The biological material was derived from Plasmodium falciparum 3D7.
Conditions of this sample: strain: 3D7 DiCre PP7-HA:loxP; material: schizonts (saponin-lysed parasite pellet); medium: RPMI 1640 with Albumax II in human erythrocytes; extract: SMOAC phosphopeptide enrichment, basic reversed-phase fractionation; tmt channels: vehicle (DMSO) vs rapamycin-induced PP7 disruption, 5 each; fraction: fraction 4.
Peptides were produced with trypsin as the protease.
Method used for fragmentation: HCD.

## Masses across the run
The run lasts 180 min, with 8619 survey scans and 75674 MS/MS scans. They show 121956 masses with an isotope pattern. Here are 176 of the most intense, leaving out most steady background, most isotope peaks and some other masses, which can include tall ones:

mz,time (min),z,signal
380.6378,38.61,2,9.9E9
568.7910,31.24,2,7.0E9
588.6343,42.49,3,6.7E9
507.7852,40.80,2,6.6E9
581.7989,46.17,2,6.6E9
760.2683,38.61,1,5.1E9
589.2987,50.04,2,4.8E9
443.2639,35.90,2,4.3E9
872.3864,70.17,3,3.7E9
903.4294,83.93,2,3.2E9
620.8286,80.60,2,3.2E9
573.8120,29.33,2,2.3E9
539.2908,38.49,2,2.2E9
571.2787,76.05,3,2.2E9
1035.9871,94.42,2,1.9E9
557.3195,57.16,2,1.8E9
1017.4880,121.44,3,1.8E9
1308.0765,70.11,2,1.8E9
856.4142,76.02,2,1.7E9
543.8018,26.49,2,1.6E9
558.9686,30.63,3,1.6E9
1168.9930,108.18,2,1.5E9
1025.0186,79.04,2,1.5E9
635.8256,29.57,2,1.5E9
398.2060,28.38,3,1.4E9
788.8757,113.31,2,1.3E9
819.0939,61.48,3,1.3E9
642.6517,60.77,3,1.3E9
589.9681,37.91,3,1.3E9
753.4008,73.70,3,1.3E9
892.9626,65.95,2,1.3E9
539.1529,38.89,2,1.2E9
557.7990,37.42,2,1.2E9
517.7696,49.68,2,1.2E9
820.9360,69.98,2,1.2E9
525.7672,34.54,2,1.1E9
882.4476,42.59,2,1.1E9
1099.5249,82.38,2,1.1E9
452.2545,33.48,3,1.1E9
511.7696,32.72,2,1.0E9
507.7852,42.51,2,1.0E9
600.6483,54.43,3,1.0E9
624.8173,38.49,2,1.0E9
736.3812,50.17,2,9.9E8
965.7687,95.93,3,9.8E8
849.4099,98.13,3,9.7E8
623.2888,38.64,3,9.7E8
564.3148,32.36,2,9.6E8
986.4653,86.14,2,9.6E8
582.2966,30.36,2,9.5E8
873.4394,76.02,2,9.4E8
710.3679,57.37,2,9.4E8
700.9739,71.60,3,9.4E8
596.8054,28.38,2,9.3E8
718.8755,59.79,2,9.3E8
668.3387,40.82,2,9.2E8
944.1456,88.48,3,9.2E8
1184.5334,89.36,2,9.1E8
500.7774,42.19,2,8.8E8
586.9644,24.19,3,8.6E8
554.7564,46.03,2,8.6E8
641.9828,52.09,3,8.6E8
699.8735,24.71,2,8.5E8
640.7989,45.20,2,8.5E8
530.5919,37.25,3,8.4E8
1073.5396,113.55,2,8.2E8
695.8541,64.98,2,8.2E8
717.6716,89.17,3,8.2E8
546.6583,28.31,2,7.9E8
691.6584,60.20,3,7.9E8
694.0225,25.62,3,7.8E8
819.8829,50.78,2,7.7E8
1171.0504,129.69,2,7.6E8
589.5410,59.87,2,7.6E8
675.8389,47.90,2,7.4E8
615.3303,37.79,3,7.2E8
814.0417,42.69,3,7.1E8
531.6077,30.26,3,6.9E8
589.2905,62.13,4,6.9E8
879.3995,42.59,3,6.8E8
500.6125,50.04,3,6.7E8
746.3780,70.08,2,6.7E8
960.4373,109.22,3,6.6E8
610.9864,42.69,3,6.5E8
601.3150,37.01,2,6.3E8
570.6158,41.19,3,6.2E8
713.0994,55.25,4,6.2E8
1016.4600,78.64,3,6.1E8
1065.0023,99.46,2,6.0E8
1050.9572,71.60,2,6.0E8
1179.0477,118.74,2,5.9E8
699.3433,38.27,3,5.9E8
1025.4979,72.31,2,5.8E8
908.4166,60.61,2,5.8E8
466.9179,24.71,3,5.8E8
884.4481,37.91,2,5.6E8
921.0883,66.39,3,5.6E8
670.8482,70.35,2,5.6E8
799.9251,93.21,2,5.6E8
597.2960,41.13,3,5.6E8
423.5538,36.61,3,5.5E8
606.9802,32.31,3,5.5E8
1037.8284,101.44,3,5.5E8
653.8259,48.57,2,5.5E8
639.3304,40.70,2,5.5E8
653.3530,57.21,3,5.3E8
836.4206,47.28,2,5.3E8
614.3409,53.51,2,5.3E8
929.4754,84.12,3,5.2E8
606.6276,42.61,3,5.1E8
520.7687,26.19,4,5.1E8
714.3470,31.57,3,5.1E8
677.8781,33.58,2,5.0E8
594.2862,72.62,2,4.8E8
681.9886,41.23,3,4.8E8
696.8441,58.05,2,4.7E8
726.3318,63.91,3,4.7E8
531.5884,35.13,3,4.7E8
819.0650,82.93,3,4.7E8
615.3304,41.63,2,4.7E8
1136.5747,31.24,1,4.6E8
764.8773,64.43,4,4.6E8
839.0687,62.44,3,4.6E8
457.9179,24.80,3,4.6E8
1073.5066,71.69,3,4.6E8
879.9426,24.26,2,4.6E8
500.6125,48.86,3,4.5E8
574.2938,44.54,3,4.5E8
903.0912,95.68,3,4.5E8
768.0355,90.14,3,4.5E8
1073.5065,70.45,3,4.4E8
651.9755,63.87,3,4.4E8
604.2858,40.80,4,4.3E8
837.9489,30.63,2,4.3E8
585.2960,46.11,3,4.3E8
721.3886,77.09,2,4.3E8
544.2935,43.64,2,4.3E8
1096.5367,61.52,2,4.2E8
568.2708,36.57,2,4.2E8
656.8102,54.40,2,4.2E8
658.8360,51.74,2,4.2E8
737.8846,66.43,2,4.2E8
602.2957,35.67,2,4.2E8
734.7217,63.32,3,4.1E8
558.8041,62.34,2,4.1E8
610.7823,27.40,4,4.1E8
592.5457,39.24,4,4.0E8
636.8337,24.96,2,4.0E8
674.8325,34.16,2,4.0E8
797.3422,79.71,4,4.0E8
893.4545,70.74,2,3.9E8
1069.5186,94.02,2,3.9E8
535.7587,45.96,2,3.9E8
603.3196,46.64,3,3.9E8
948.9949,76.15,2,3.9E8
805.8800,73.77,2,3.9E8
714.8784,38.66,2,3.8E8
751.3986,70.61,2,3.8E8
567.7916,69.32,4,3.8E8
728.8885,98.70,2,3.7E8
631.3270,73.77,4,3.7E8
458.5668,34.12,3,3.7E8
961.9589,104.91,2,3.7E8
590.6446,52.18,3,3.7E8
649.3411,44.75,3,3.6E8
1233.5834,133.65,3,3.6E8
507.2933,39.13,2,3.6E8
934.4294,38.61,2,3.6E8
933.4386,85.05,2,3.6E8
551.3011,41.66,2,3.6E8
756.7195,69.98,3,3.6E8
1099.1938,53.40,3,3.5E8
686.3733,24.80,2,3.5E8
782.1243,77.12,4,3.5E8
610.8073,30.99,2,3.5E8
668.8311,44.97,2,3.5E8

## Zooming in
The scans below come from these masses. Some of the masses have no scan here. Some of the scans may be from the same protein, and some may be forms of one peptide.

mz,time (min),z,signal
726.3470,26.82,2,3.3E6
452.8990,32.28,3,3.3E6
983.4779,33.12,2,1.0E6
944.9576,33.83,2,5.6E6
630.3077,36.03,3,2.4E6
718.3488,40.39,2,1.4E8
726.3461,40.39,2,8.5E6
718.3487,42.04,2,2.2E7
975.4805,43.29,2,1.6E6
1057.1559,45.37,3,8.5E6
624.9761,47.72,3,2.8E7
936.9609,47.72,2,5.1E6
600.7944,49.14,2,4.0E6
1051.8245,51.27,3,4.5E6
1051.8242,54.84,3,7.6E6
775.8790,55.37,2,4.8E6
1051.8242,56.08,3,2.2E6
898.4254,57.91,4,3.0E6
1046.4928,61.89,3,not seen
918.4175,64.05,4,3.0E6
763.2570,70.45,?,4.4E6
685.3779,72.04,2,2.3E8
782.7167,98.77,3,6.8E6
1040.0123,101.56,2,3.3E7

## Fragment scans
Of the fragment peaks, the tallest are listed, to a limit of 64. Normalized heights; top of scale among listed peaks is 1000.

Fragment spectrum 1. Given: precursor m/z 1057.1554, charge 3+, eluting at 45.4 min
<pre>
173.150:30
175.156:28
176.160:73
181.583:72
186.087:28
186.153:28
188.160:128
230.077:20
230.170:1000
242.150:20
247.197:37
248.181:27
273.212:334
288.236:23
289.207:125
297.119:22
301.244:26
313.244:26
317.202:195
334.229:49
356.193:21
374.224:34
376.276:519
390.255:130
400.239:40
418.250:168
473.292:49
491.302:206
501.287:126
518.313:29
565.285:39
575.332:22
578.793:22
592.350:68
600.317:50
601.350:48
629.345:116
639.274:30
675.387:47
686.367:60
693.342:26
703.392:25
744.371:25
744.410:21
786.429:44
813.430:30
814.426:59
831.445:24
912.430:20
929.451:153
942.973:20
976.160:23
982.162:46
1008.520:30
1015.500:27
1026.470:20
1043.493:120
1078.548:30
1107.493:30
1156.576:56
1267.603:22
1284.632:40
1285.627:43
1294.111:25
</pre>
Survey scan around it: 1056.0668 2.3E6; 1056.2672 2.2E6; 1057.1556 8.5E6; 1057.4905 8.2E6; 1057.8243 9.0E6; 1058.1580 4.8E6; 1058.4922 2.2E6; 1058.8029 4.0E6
Marked peaks:
230.170	tag ion
376.276	y1
491.302	y2
317.202	b1
418.250	b2
929.451	b7-CH4SO
390.255	a2
501.287	b3-CH4SO
289.207	a1
1043.493	b8-CH4SO
629.345	b4-CH4SO
592.350	y3
686.367	b5-CH4SO
814.426	b6-CH4SO
1156.576	b9-CH4SO
473.292	y2-H2O
675.387	y4-CH4SO
1285.627	b10-CH4SO isotope
1284.632	b10-CH4SO
400.239	b2-H2O
565.285	b3
1107.493	b8
693.342	b4
356.193	internal-NIQ
Assignment: (+229.16)-STM(+15.99)QGQDNIQINSERATGS(+79.97)SM(+15.99)TDK(+229.16) (unlikely, 30%) or (+229.16)-STM(+15.99)QGQDNIQINSERATGSS(+79.97)M(+15.99)TDK(+229.16) (unlikely, 20%) or (+229.16)-STM(+15.99)QGQDNIQINSERAT(+79.97)GSSM(+15.99)TDK(+229.16) (unlikely, 20%) or (+229.16)-STM(+15.99)QGQDNIQINS(+79.97)ERATGSSM(+15.99)TDK(+229.16) (unlikely, 15%)

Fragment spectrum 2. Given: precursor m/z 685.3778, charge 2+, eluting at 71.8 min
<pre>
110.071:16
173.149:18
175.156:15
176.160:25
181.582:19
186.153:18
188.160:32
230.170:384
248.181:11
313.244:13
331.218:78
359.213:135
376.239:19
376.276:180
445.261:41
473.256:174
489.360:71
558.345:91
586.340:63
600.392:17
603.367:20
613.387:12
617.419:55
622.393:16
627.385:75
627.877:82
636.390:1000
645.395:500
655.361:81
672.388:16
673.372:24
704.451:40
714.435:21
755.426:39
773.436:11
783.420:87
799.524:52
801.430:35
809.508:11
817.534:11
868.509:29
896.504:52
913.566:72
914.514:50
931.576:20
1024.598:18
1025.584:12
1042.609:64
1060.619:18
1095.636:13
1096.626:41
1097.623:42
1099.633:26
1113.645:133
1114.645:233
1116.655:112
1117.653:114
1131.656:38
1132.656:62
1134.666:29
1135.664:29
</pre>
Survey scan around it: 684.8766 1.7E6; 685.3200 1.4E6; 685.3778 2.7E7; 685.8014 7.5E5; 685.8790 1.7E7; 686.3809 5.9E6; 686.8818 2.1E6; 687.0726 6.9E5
Marked peaks:
636.390	precursor-H3PO4^2+
230.170	tag ion
376.276	y1
473.256	b2
359.213	b1
558.345	a3
783.420	b5-H3PO4
655.361	b4-H3PO4
331.218	a1
913.566	y6-H3PO4
489.360	y2
586.340	b3
617.419	y3
799.524	y5-H3PO4
896.504	b6-H3PO4
445.261	a2
600.392	y3-NH3
Assignment: (+229.16)-ENIS(+79.97)QLK(+229.16) (confident, 99%)

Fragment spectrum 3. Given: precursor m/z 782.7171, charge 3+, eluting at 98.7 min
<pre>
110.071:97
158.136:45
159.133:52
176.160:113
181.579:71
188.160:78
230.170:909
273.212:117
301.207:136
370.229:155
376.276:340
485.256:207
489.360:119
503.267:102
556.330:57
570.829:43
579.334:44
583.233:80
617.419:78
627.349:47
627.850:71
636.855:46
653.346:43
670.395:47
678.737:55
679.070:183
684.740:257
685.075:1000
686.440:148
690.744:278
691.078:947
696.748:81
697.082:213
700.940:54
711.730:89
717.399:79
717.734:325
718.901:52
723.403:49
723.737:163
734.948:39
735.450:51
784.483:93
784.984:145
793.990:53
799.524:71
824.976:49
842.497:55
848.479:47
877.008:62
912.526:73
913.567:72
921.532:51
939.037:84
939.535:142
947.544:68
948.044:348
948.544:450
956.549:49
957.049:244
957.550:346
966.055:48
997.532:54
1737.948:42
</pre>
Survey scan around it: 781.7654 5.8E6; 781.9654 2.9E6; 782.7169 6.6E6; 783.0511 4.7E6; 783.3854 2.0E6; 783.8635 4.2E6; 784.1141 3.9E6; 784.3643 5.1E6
Against scan 2, this peptide measures about 976.39 Da heavier. Recurring here: scan 2's y1, y2 and y3.
Marked peaks:
230.170	tag ion
376.276	y1
485.256	b3-H3PO4
370.229	b2-H3PO4
686.440	y4-H3PO4
301.207	b1
489.360	y2
273.212	a1
583.233	b3
617.419	y3
913.567	y6-H3PO4
799.524	y5-H3PO4
Assignment: (+229.16)-AS(+79.97)DVS(+79.97)K(+229.16)ENIS(+79.97)QLK(+229.16) (confident, 98%)

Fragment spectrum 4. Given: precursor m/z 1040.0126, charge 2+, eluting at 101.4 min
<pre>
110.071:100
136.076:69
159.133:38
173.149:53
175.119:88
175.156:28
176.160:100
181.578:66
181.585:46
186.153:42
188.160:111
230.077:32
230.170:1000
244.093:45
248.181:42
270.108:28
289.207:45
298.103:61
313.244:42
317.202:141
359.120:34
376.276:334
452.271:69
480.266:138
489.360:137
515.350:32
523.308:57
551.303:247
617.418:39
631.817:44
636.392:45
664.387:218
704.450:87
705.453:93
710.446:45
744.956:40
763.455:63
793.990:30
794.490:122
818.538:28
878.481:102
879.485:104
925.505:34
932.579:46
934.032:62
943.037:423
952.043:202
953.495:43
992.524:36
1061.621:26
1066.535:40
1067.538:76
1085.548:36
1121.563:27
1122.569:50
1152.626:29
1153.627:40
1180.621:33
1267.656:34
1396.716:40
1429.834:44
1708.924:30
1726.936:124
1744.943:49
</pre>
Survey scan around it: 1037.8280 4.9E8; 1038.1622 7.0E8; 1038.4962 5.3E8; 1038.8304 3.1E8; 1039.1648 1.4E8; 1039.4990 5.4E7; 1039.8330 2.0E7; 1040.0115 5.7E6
Against scan 3, the neutral mass is about 267.12 Da lighter. Recurring here: that scan's y1, y2 and y3.
Marked peaks:
230.170	tag ion
376.276	y1
489.360	y2
704.450	y4
298.103	b3-H3PO4
617.418	y3
Assignment: (+42.01)-AS(+79.97)DVS(+79.97)K(+229.16)ENISQLK(+229.16) (likely, 80%) or (+42.01)-AS(+79.97)DVSK(+229.16)ENIS(+79.97)QLK(+229.16) (unlikely, 5%)

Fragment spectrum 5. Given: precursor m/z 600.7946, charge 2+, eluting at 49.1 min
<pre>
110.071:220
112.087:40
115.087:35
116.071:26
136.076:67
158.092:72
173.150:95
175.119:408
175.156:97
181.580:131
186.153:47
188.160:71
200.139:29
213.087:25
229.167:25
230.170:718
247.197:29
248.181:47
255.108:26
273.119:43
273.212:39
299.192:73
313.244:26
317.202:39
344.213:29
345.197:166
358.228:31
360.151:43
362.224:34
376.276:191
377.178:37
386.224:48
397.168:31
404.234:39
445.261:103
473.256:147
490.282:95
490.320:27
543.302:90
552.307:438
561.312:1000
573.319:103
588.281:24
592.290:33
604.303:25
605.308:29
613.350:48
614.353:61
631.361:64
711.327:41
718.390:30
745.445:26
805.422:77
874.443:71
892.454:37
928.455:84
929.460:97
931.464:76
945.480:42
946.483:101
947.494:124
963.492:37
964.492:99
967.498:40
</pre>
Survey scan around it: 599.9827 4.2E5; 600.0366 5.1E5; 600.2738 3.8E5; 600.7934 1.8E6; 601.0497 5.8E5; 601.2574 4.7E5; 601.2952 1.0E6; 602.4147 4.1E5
Marked peaks:
230.170	tag ion
175.119	y1
158.092	y1-NH3
386.224	b2-H3PO4
613.350	b4-H3PO4
273.119	y2-NH3
360.151	y3-NH3
711.327	b4
112.087	immonium R-NH3
377.178	y3
397.168	b1
604.303	y5
Assignment: (+229.16)-S(+79.97)SINISDR (possible, 50%) or (+229.16)-SS(+79.97)INISDR (possible, 40%)

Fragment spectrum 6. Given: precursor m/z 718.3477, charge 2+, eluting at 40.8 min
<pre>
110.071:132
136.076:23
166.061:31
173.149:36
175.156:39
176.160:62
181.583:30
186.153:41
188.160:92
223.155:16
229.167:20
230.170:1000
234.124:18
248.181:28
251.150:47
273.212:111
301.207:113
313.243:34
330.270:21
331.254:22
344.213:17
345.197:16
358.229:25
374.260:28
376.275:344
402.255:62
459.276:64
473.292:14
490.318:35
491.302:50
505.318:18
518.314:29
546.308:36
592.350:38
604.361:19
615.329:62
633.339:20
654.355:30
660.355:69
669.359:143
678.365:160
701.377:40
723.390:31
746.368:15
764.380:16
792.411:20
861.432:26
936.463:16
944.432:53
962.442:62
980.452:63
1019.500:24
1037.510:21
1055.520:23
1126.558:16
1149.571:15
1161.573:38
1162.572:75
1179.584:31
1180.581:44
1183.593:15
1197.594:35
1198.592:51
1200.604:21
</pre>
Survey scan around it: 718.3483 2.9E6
Marked peaks:
230.170	tag ion
376.275	y1
669.359	precursor-H3PO4^2+
301.207	b1
273.212	a1
459.276	b3
962.442	b8-H3PO4
402.255	b2
615.329	b5-H3PO4
491.302	y2
592.350	y3
546.308	b4
723.390	y4
518.314	a4
374.260	a2
1037.510	y8-H3PO4
792.411	y5-H3PO4
936.463	y7-H3PO4
746.368	b6-H3PO4
473.292	y2-H2O
Assignment: (+229.16)-ATGSS(+79.97)MTDK(+229.16) (probable, 85%) or (+229.16)-ATGSSMT(+79.97)DK(+229.16) (unlikely, 10%)

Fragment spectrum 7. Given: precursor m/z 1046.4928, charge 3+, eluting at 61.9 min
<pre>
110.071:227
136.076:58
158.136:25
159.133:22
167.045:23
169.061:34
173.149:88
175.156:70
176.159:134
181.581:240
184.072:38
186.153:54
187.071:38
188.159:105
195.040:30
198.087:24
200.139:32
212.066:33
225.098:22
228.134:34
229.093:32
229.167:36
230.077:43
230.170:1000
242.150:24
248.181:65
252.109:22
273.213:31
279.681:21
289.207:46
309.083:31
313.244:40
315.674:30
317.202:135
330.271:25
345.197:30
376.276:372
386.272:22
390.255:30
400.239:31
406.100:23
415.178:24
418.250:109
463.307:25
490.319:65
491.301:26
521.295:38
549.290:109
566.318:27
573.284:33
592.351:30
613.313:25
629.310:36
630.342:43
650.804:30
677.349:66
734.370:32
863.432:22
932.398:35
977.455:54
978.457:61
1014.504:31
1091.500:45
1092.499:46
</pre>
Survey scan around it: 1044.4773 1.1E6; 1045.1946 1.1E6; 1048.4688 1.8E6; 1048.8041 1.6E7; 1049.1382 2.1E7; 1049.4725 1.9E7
Marked peaks:
230.170	tag ion
376.276	y1
317.202	b1
418.250	b2
549.290	b3
677.349	b4
978.457	b7 isotope
977.455	b7
1092.499	b17^2+
289.207	a1
1091.500	b8
521.295	a3
734.370	b5
400.239	b2-H2O
592.351	y3
390.255	a2
491.301	y2
Assignment: (+229.16)-STMQGQDNIQINSERAT(+79.97)GSSMTDK(+229.16) (unlikely, 30%) or (+229.16)-STMQGQDNIQINS(+79.97)ERATGSSMTDK(+229.16) (unlikely, 30%) or (+229.16)-STMQGQDNIQINSERATGS(+79.97)SMTDK(+229.16) (unlikely, 15%) or (+229.16)-STMQGQDNIQINSERATGSS(+79.97)MTDK(+229.16) (unlikely, 10%)

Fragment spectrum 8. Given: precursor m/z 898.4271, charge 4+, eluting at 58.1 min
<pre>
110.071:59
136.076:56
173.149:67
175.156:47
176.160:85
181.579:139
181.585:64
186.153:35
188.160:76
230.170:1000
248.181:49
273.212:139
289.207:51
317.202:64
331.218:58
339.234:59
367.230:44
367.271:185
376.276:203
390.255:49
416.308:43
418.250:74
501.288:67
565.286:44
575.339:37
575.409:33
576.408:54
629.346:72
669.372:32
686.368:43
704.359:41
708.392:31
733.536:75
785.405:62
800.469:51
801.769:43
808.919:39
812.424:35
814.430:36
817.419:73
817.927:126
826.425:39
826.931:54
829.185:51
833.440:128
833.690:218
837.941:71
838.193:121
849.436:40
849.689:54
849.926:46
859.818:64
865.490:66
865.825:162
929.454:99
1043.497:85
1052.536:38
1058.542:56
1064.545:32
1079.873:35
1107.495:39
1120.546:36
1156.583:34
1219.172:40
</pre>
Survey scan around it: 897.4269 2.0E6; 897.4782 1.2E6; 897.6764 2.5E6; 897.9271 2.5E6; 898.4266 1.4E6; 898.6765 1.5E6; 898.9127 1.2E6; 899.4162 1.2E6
Marked peaks:
230.170	tag ion
376.276	y1
367.271	y2^2+
929.454	b7-CH4SO
1043.497	b8-CH4SO
733.536	y2
418.250	b2
629.346	b4-CH4SO
501.288	b3-CH4SO
317.202	b1
289.207	a1
390.255	a2
565.286	b3
686.368	b5-CH4SO
1107.495	b8
575.339	y6-H3PO4^2+
814.430	b6-CH4SO
1156.583	b9-CH4SO
Assignment: (+229.16)-STM(+15.99)QGQDNIQINSERATGS(+79.97)S(+79.97)MTDK(+229.16)K(+229.16) (unlikely, 25%) or (+229.16)-STM(+15.99)QGQDNIQINS(+79.97)ERATGSS(+79.97)MTDK(+229.16)K(+229.16) (unlikely, 20%) or (+229.16)-STM(+15.99)QGQDNIQINSERAT(+79.97)GSS(+79.97)MTDK(+229.16)K(+229.16) (unlikely, 15%) or (+229.16)-STM(+15.99)QGQDNIQINSERATGS(+79.97)SMT(+79.97)DK(+229.16)K(+229.16) (unlikely, 10%) or something unlisted (unlikely, 30%)

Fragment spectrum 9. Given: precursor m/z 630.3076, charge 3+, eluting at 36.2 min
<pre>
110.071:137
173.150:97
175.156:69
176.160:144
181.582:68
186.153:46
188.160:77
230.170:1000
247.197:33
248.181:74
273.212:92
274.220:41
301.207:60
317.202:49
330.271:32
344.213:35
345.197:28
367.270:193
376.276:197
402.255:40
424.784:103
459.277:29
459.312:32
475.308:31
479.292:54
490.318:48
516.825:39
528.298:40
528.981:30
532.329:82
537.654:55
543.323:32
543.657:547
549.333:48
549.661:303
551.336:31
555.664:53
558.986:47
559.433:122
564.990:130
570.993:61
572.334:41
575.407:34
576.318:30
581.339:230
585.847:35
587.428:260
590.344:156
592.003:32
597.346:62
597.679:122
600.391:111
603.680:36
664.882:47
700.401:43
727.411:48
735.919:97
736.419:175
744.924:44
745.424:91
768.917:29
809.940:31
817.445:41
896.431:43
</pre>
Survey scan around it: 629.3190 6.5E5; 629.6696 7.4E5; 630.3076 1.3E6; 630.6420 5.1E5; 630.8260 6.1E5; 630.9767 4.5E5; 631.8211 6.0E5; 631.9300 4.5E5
Against scan 6, this peptide measures about 453.22 Da heavier. Shared peaks include that scan's b1, b2, b3 and y1.
Marked peaks:
230.170	tag ion
376.276	y1
367.270	y2^2+
424.784	y3^2+
273.212	a1
301.207	b1
402.255	b2
528.298	b4-H3PO4
475.308	y4^2+
459.277	b3
Assignment: (+229.16)-ATGS(+79.97)S(+79.97)M(+15.99)TDK(+229.16)K(+229.16) (likely, 70%) or (+229.16)-ATGS(+79.97)SM(+15.99)T(+79.97)DK(+229.16)K(+229.16) (unlikely, 10%) or (+229.16)-ATGSS(+79.97)M(+15.99)T(+79.97)DK(+229.16)K(+229.16) (unlikely, 5%)

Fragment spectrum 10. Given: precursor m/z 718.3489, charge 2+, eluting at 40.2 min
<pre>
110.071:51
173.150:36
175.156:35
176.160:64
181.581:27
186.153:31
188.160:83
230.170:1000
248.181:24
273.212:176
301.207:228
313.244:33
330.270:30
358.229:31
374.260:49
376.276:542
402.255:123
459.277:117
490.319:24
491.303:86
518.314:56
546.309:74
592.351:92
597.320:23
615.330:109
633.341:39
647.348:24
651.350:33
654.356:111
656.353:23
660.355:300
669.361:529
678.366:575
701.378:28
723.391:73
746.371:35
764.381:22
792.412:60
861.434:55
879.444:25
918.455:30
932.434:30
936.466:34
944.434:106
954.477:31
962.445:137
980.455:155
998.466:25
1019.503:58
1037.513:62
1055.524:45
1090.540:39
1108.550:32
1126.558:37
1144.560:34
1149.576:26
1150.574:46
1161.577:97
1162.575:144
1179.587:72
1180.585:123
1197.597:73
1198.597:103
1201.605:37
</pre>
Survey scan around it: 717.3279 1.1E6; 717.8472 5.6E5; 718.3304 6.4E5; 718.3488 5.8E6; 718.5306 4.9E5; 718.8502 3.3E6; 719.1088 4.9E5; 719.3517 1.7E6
The same precursor as scan 6. Shared peaks include scan 6's b1, b2, b3, b4, y1, y2, y3 and y4.
Marked peaks:
230.170	tag ion
376.276	y1
669.361	precursor-H3PO4^2+
301.207	b1
273.212	a1
962.445	b8-H3PO4
402.255	b2
459.277	b3
615.330	b5-H3PO4
592.351	y3
491.303	y2
546.309	b4
723.391	y4
1037.513	y8-H3PO4
792.412	y5-H3PO4
518.314	a4
374.260	a2
746.371	b6-H3PO4
936.466	y7-H3PO4
879.444	y6-H3PO4
Assignment: (+229.16)-ATGSS(+79.97)MTDK(+229.16) (probable, 95%)

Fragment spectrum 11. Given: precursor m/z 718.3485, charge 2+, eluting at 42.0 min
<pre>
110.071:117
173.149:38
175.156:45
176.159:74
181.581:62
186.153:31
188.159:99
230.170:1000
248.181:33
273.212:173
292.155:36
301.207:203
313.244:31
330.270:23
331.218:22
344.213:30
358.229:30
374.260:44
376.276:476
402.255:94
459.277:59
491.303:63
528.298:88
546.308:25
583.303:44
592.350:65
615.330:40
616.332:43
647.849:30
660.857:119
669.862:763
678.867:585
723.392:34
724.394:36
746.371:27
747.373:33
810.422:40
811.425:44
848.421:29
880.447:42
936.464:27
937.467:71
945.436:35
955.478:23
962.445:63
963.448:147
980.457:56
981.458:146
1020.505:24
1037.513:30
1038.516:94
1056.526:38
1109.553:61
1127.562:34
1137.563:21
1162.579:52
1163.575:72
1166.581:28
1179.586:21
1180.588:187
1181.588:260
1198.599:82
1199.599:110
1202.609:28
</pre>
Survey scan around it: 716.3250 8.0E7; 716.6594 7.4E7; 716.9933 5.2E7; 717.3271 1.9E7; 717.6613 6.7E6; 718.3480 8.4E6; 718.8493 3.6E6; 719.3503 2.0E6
The same precursor as scan 10, but 2 min later. A modification may sit on another residue here, which would move the fragments between the two sites. The peaks in common include scan 10's b1, b2, b3, y1, y2, y3 and y4.
Marked peaks:
230.170	tag ion
376.276	y1
301.207	b1
273.212	a1
402.255	b2
528.298	b4-H3PO4
592.350	y3
962.445	b8-H3PO4
491.303	y2
459.277	b3
374.260	a2
615.330	b5-H3PO4
810.422	y5
723.392	y4
1037.513	y8-H3PO4
936.464	y7-H3PO4
746.371	b6-H3PO4
Assignment: (+229.16)-ATGS(+79.97)SMTDK(+229.16) (possible, 60%) or (+229.16)-ATGSS(+79.97)MTDK(+229.16) (unlikely, 35%)

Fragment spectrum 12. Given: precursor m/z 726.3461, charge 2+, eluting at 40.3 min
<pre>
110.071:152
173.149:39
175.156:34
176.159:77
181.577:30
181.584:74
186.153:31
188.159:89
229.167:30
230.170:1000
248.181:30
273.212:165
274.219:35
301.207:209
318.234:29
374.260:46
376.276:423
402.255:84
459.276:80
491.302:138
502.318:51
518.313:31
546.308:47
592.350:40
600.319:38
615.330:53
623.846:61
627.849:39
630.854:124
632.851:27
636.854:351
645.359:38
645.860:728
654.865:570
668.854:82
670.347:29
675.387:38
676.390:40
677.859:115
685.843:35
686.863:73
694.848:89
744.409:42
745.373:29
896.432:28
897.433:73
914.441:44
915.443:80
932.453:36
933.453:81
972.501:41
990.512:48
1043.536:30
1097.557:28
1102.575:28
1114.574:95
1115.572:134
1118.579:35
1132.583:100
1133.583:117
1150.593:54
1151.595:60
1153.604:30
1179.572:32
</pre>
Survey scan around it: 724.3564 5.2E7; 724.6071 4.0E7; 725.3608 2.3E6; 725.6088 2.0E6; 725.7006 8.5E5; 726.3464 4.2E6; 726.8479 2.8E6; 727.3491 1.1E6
Relative to scan 10, this peptide measures about 15.99 Da heavier. The peaks in common include that scan's b1, b2, b3, b4, y1, y2 and y3.
Marked peaks:
230.170	tag ion
376.276	y1
301.207	b1
273.212	a1
491.302	y2
402.255	b2
459.276	b3
615.330	b5-H3PO4
546.308	b4
374.260	a2
592.350	y3
675.387	y4-CH4SO
518.313	a4
Assignment: (+229.16)-ATGSS(+79.97)M(+15.99)TDK(+229.16) (probable, 95%)

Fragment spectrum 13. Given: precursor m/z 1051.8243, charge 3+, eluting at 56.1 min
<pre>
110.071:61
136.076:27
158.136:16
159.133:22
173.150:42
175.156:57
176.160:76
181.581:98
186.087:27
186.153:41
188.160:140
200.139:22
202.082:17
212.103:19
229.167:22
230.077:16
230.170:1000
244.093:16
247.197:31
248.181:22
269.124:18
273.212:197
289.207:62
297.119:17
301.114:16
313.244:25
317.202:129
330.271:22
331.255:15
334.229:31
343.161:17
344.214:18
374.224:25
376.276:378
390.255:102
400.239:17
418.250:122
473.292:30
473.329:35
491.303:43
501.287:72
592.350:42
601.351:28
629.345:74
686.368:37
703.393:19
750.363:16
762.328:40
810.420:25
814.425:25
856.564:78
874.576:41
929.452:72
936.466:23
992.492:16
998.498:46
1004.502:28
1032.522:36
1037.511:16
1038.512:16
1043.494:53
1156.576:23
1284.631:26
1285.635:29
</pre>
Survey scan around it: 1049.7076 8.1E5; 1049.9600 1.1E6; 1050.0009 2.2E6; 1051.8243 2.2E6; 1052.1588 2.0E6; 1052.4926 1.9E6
Compared with scan 12, this peptide measures about 1701.77 Da heavier. Shared peaks include that scan's y1, y2 and y3.
Marked peaks:
230.170	tag ion
376.276	y1
317.202	b1
418.250	b2
390.255	a2
629.345	b4-CH4SO
501.287	b3-CH4SO
929.452	b7-CH4SO
289.207	a1
1043.494	b8-CH4SO
491.303	y2
592.350	y3
686.368	b5-CH4SO
473.292	y2-H2O
1285.635	b10-CH4SO isotope
1284.631	b10-CH4SO
810.420	y5
814.425	b6-CH4SO
1156.576	b9-CH4SO
936.466	y7-H3PO4
343.161	internal-DNI
400.239	b2-H2O
750.363	b5
301.114	internal-GQD
1037.511	y8-H3PO4
1038.512	y8-H3PO4 isotope
Assignment: (+229.16)-STM(+15.99)QGQDNIQINSERATGS(+79.97)SMTDK(+229.16) (likely, 65%) or (+229.16)-STM(+15.99)QGQDNIQINSERAT(+79.97)GSSMTDK(+229.16) (unlikely, 15%) or something unlisted (unlikely, 20%)

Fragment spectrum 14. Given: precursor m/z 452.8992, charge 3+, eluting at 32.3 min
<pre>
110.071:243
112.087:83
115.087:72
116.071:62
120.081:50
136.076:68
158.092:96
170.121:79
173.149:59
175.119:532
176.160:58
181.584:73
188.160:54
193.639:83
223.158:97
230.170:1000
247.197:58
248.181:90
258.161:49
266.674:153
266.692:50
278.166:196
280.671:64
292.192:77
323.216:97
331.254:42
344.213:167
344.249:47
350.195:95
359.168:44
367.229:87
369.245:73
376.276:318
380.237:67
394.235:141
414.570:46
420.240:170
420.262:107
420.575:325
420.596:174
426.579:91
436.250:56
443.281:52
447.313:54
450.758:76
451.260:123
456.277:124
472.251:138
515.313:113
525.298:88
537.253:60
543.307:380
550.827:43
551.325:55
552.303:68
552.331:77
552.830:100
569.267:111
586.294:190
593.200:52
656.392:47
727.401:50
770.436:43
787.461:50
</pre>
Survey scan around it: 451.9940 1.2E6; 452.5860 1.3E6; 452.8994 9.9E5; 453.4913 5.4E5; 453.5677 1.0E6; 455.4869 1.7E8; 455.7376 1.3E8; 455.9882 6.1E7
Marked peaks:
230.170	tag ion
175.119	y1
543.307	b3-NH3
586.294	y5-H3PO4
420.240	precursor-H3PO4^3+
394.235	b5^2+
472.251	y4-H3PO4
456.277	b2-NH3
158.092	y1-NH3
350.195	y6-H3PO4^2+
193.639	b1^2+
112.087	immonium R-NH3
280.671	b3^2+
787.461	b5
656.392	b4-NH3
359.168	y3-H3PO4
770.436	b5-NH3
Assignment: (+229.16)-RSSINIS(+79.97)DR (confident, 99%)

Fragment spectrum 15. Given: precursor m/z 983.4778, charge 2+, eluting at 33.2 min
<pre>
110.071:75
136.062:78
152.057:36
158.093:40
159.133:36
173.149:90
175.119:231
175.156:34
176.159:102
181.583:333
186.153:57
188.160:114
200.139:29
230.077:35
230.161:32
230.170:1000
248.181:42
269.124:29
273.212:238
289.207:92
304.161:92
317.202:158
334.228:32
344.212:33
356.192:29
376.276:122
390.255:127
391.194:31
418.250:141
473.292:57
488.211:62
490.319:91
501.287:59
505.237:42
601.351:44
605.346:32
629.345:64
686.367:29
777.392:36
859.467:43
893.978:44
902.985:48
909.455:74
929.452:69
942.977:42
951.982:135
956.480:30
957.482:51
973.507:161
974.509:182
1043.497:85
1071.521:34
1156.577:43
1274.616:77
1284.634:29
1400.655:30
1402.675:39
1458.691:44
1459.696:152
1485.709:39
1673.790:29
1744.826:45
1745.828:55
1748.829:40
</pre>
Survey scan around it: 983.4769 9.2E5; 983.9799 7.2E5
Marked peaks:
230.170	tag ion
175.119	y1
974.509	y8 isotope
973.507	y8
317.202	b1
418.250	b2
390.255	a2
304.161	y2
289.207	a1
1043.497	b8-CH4SO
929.452	b7-CH4SO
629.345	b4-CH4SO
488.211	y4-NH3
501.287	b3-CH4SO
859.467	y7
1156.577	b9-CH4SO
505.237	y4
158.093	y1-NH3
391.194	y3
956.480	y8-NH3
686.367	b5-CH4SO
356.192	internal-NIQ
1284.634	b10-CH4SO
Assignment: (+229.16)-STM(+15.99)QGQDNIQINSER (confident, 99%)

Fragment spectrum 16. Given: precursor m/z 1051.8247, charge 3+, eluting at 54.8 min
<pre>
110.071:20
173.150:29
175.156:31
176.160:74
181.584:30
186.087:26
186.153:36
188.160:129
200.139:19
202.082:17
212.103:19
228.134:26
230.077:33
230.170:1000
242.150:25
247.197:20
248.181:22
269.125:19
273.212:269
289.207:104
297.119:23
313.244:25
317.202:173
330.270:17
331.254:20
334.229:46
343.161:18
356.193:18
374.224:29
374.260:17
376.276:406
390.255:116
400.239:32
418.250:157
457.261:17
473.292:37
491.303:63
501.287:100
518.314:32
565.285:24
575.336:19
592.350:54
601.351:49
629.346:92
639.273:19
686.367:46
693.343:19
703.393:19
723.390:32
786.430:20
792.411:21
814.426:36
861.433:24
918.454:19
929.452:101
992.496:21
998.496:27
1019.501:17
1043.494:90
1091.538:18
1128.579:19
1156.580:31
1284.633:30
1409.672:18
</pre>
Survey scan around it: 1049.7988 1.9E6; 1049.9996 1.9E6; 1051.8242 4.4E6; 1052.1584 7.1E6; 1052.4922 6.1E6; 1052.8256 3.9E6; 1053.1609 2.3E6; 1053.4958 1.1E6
Marked peaks:
230.170	tag ion
376.276	y1
317.202	b1
418.250	b2
390.255	a2
289.207	a1
929.452	b7-CH4SO
501.287	b3-CH4SO
629.346	b4-CH4SO
1043.494	b8-CH4SO
491.303	y2
592.350	y3
686.367	b5-CH4SO
473.292	y2-H2O
814.426	b6-CH4SO
400.239	b2-H2O
723.390	y4
1156.580	b9-CH4SO
1284.633	b10-CH4SO
565.285	b3
792.411	y5-H3PO4
693.343	b4
918.454	y15-H3PO4^2+
356.193	internal-NIQ
343.161	internal-DNI
Assignment: (+229.16)-STM(+15.99)QGQDNIQINSERATGSS(+79.97)MTDK(+229.16) (possible, 45%) or (+229.16)-STM(+15.99)QGQDNIQINSERATGS(+79.97)SMTDK(+229.16) (unlikely, 20%) or (+229.16)-STM(+15.99)QGQDNIQINSERAT(+79.97)GSSMTDK(+229.16) (unlikely, 10%) or (+229.16)-STM(+15.99)QGQDNIQINS(+79.97)ERATGSSMTDK(+229.16) (unlikely, 10%)

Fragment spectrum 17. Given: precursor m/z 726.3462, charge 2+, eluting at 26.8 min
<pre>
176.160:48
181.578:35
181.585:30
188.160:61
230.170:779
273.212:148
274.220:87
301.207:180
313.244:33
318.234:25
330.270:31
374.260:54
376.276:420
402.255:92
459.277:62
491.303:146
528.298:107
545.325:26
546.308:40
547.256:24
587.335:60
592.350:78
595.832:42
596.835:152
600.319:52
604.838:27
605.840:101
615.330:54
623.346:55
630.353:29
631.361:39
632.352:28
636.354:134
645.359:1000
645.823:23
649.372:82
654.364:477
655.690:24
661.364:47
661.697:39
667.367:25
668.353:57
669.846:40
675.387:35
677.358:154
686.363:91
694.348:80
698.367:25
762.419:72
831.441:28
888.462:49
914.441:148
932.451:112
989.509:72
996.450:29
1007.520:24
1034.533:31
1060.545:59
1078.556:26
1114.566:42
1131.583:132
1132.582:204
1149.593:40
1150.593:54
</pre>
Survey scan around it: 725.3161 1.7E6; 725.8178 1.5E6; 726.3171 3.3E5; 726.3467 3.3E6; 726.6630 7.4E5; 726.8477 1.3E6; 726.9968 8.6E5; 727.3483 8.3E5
The same precursor as scan 12, but 13 min earlier. Shared peaks include that scan's b1, b2, b3, b4, y1, y2 and y3.
Marked peaks:
230.170	tag ion
376.276	y1
301.207	b1
677.358	precursor-H3PO4^2+
273.212	a1
491.303	y2
528.298	b4-H2O
402.255	b2
694.348	precursor-CH4SO^2+
592.350	y3
459.277	b3
374.260	a2
615.330	b5-H3PO4
546.308	b4
675.387	y4-CH4SO
Assignment: (+229.16)-ATGSS(+79.97)M(+15.99)TDK(+229.16) (probable, 85%) or (+229.16)-ATGS(+79.97)SM(+15.99)TDK(+229.16) (unlikely, 15%)

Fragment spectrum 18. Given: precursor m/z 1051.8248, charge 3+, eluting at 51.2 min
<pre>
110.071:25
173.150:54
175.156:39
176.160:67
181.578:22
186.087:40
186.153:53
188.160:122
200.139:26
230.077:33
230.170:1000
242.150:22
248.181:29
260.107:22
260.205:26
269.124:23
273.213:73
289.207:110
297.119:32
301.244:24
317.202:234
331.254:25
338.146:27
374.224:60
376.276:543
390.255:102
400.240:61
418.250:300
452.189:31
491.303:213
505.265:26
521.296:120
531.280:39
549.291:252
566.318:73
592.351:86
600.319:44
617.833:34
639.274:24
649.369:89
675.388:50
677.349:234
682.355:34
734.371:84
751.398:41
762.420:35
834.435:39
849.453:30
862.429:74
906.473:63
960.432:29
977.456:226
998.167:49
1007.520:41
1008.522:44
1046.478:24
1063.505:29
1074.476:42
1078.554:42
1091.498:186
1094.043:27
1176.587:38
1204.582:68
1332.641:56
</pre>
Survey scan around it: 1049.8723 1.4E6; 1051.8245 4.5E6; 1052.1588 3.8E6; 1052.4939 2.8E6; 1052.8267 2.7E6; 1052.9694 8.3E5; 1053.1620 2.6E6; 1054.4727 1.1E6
Marked peaks:
230.170	tag ion
376.276	y1
418.250	b2
549.291	b3
677.349	b4
317.202	b1
977.456	b7
491.303	y2
1091.498	b8
521.296	a3
289.207	a1
390.255	a2
592.351	y3
734.371	b5
862.429	b6
1204.582	b9
400.240	b2-H2O
1332.641	b10
675.388	y4-CH4SO
1074.476	b8-NH3
186.087	internal-QG
531.280	b3-H2O
834.435	a6
1176.587	a9
762.420	y5-CH4SO
230.077	internal-DN
1063.505	a8
960.432	b7-NH3
242.150	internal-IQ
260.107	internal-MQ
Assignment: (+229.16)-STMQGQDNIQINSERATGS(+79.97)SM(+15.99)TDK(+229.16) (unlikely, 35%) or (+229.16)-STMQGQDNIQINSERATGSS(+79.97)M(+15.99)TDK(+229.16) (unlikely, 25%) or (+229.16)-STMQGQDNIQINSERAT(+79.97)GSSM(+15.99)TDK(+229.16) (unlikely, 20%) or (+229.16)-STMQGQDNIQINS(+79.97)ERATGSSM(+15.99)TDK(+229.16) (unlikely, 20%)

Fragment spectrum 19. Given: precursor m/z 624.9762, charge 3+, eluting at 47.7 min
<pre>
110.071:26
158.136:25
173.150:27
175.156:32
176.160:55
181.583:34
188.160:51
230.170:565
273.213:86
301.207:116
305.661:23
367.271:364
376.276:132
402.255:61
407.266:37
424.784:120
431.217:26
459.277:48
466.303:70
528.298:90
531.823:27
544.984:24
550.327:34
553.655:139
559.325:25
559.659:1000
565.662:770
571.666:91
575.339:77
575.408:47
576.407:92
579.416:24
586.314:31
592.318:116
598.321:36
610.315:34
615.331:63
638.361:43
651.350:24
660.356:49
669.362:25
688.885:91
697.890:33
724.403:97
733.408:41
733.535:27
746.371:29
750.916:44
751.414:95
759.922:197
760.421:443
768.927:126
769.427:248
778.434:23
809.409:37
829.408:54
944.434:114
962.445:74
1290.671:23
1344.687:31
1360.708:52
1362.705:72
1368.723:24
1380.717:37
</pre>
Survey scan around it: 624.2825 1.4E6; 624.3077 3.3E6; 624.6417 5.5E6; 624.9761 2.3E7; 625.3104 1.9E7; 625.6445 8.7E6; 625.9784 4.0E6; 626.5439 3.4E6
Compared with scan 10, the neutral mass is about 437.22 Da heavier. Recurring here: that scan's b1, b2, b3 and y1.
Marked peaks:
230.170	tag ion
367.271	y2^2+
376.276	y1
424.784	y3^2+
301.207	b1
592.318	precursor-H3PO4^3+
528.298	b4-H3PO4
273.213	a1
575.339	y6-H3PO4^2+
466.303	y4-H3PO4^2+
615.331	b5-H3PO4
402.255	b2
459.277	b3
746.371	b6-H3PO4
733.535	y2
531.823	y5-H3PO4^2+
Assignment: (+229.16)-ATGS(+79.97)SMT(+79.97)DK(+229.16)K(+229.16) (probable, 95%) or (+229.16)-ATGSS(+79.97)MT(+79.97)DK(+229.16)K(+229.16) (unlikely, 5%)

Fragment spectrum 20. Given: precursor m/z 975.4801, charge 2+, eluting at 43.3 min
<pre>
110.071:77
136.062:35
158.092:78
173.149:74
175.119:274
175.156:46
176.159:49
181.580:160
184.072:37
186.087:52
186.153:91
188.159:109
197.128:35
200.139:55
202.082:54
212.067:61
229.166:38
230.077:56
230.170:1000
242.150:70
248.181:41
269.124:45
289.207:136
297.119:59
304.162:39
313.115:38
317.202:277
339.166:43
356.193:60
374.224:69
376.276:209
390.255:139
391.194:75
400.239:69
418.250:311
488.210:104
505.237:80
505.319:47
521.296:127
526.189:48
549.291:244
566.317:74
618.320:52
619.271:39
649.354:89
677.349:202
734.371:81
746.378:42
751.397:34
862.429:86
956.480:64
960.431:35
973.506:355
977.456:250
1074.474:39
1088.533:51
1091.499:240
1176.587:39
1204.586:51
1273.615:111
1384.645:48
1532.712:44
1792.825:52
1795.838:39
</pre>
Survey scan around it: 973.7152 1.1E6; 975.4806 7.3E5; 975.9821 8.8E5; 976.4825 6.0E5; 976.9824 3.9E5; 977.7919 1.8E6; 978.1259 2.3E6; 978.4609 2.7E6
Relative to scan 15, the neutral mass is about 16.00 Da lighter. Shared peaks include scan 15's b1, b2, y1, y2, y3, y4 and y8.
Marked peaks:
230.170	tag ion
973.506	y8
418.250	b2
317.202	b1
175.119	y1
977.456	b7
549.291	b3
1091.499	b8
677.349	b4
390.255	a2
289.207	a1
521.296	a3
1273.615	y11
488.210	y4-NH3
649.354	a4
862.429	b6
734.371	b5
505.237	y4
158.092	y1-NH3
391.194	y3
242.150	internal-IQ
400.239	b2-H2O
956.480	y8-NH3
356.193	internal-NIQ
230.077	internal-DN
202.082	internal-NS
186.087	internal-QG
618.320	y5
1204.586	b9
1088.533	y9
1384.645	y12-NH3
1532.712	y13
746.378	y6
1074.474	b8-NH3
304.162	y2
1176.587	a9
184.072	internal-NS-H2O
960.431	b7-NH3
Assignment: (+229.16)-STMQGQDNIQINSER (confident, 99%)

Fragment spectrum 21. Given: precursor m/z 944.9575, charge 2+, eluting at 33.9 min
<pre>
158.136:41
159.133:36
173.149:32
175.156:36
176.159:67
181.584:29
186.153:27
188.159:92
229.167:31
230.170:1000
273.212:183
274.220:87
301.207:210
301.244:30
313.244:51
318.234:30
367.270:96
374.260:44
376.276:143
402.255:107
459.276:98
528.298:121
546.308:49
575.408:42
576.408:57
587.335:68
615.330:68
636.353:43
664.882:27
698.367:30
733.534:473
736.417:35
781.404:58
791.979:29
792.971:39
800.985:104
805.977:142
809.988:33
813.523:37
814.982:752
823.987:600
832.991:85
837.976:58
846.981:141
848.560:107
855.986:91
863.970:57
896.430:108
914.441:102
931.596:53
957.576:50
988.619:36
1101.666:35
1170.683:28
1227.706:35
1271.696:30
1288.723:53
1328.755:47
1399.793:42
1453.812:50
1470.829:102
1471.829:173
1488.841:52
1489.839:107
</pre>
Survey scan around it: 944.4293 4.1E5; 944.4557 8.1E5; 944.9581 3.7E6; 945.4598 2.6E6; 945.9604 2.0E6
Compared with scan 19, this peptide measures about 15.99 Da heavier. Recurring here: that scan's b1, b2, b3, y1 and y2.
Marked peaks:
230.170	tag ion
733.534	y2
301.207	b1
273.212	a1
376.276	y1
528.298	b4-H2O
848.560	y3
402.255	b2
459.276	b3
615.330	b5-H3PO4
931.596	y4-H3PO4
546.308	b4
374.260	a2
Assignment: (+229.16)-ATGSS(+79.97)M(+15.99)T(+79.97)DK(+229.16)K(+229.16) (probable, 90%) or (+229.16)-ATGS(+79.97)SM(+15.99)T(+79.97)DK(+229.16)K(+229.16) (unlikely, 10%)

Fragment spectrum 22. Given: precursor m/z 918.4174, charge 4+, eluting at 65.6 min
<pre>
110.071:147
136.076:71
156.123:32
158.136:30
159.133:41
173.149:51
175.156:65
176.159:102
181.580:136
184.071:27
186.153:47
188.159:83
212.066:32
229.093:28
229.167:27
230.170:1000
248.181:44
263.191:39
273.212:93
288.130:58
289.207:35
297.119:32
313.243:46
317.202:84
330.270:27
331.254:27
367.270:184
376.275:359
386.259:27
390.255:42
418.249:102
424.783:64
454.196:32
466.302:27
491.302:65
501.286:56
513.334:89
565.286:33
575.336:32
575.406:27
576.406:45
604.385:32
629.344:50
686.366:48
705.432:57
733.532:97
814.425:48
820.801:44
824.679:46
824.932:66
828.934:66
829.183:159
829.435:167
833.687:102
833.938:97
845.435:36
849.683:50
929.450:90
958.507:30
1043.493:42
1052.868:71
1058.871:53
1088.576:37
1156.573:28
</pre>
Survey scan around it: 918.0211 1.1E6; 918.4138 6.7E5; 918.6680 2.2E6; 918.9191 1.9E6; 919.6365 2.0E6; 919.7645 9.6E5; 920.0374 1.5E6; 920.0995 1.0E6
Marked peaks:
230.170	tag ion
376.275	y1
367.270	y2^2+
418.249	b2
733.532	y2
929.450	b7-CH4SO
317.202	b1
424.783	y3^2+
501.286	b3-CH4SO
629.344	b4-CH4SO
814.425	b6-CH4SO
686.366	b5-CH4SO
1043.493	b8-CH4SO
390.255	a2
289.207	a1
565.286	b3
575.336	y6-H3PO4^2+
1156.573	b9-CH4SO
466.302	y4-H3PO4^2+
Assignment: (+229.16)-STM(+15.99)QGQDNIQINS(+79.97)ERATGS(+79.97)SMT(+79.97)DK(+229.16)K(+229.16) (unlikely, 20%) or (+229.16)-STM(+15.99)QGQDNIQINSERAT(+79.97)GS(+79.97)SMT(+79.97)DK(+229.16)K(+229.16) (unlikely, 10%) or (+229.16)-STM(+15.99)QGQDNIQINS(+79.97)ERAT(+79.97)GSSMT(+79.97)DK(+229.16)K(+229.16) (unlikely, 10%) or (+229.16)-STM(+15.99)QGQDNIQINS(+79.97)ERATGS(+79.97)S(+79.97)MTDK(+229.16)K(+229.16) (unlikely, 10%) or something unlisted (possible, 50%)

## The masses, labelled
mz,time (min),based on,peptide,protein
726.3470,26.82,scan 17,(+229.16)-ATGSS(+79.97)M(+15.99)TDK(+229.16) (site uncertain),"Major facilitator superfamily-related transporter, putative (Q8I305)"
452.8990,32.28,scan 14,(+229.16)-RSSINIS(+79.97)DR,"Major facilitator superfamily-related transporter, putative (Q8I305)"
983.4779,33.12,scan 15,(+229.16)-STM(+15.99)QGQDNIQINSER,"Major facilitator superfamily-related transporter, putative (Q8I305)"
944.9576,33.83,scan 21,(+229.16)-ATGSS(+79.97)M(+15.99)T(+79.97)DK(+229.16)K(+229.16) (site uncertain),"Major facilitator superfamily-related transporter, putative (Q8I305)"
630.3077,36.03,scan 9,(+229.16)-ATGS(+79.97)S(+79.97)M(+15.99)TDK(+229.16)K(+229.16) (site uncertain),"Major facilitator superfamily-related transporter, putative (Q8I305)"
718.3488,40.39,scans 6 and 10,(+229.16)-ATGSS(+79.97)MTDK(+229.16),"Major facilitator superfamily-related transporter, putative (Q8I305)"
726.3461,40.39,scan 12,(+229.16)-ATGSS(+79.97)M(+15.99)TDK(+229.16),"Major facilitator superfamily-related transporter, putative (Q8I305)"
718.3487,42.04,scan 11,(+229.16)-ATGS(+79.97)SMTDK(+229.16) (site uncertain),"Major facilitator superfamily-related transporter, putative (Q8I305)"
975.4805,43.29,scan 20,(+229.16)-STMQGQDNIQINSER,"Major facilitator superfamily-related transporter, putative (Q8I305)"
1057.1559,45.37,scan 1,(+229.16)-STM(+15.99)QGQDNIQINSERATGS(+79.97)SM(+15.99)TDK(+229.16) (site uncertain),"Major facilitator superfamily-related transporter, putative (Q8I305)"
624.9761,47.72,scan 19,(+229.16)-ATGS(+79.97)SMT(+79.97)DK(+229.16)K(+229.16) (site uncertain),"Major facilitator superfamily-related transporter, putative (Q8I305)"
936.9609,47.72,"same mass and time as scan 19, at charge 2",(+229.16)-ATGS(+79.97)SMT(+79.97)DK(+229.16)K(+229.16) (site uncertain),"Major facilitator superfamily-related transporter, putative (Q8I305)"
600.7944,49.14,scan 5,(+229.16)-S(+79.97)SINISDR (site uncertain),"Major facilitator superfamily-related transporter, putative (Q8I305)"
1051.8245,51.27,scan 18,(+229.16)-STMQGQDNIQINSERATGS(+79.97)SM(+15.99)TDK(+229.16) (site uncertain),"Major facilitator superfamily-related transporter, putative (Q8I305)"
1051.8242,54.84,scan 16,(+229.16)-STM(+15.99)QGQDNIQINSERATGSS(+79.97)MTDK(+229.16) (site uncertain),"Major facilitator superfamily-related transporter, putative (Q8I305)"
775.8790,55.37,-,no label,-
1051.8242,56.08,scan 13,(+229.16)-STM(+15.99)QGQDNIQINSERATGS(+79.97)SMTDK(+229.16) (uncertain),"Major facilitator superfamily-related transporter, putative (Q8I305), if the peptide is right"
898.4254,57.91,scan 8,(+229.16)-STM(+15.99)QGQDNIQINSERATGS(+79.97)S(+79.97)MTDK(+229.16)K(+229.16) (only a guess),"Major facilitator superfamily-related transporter, putative (Q8I305), if the peptide is right"
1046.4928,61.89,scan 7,(+229.16)-STMQGQDNIQINSERAT(+79.97)GSSMTDK(+229.16) (site uncertain),"Major facilitator superfamily-related transporter, putative (Q8I305)"
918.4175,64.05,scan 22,(+229.16)-STM(+15.99)QGQDNIQINS(+79.97)ERATGS(+79.97)SMT(+79.97)DK(+229.16)K(+229.16) (only a guess),"Major facilitator superfamily-related transporter, putative (Q8I305), if the peptide is right"
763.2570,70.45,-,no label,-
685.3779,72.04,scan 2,(+229.16)-ENIS(+79.97)QLK(+229.16),"Major facilitator superfamily-related transporter, putative (Q8I305)"
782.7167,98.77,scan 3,(+229.16)-AS(+79.97)DVS(+79.97)K(+229.16)ENIS(+79.97)QLK(+229.16),"Major facilitator superfamily-related transporter, putative (Q8I305)"
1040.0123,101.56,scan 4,(+42.01)-AS(+79.97)DVS(+79.97)K(+229.16)ENISQLK(+229.16) (site uncertain),"Major facilitator superfamily-related transporter, putative (Q8I305)"

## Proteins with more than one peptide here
- Scans 1, 2, 3, 4, 5, 6, 7, 9, 10, 11, 12, 14, 15, 16, 17, 18, 19, 20 and 21: 8 peptides of Major facilitator superfamily-related transporter, putative (PF3D7_0914700, Q8I305). These scans cover residues 2-14, 243-267 and 292-300 of its 516 residues. Scans 8, 13 and 22 may belong here too.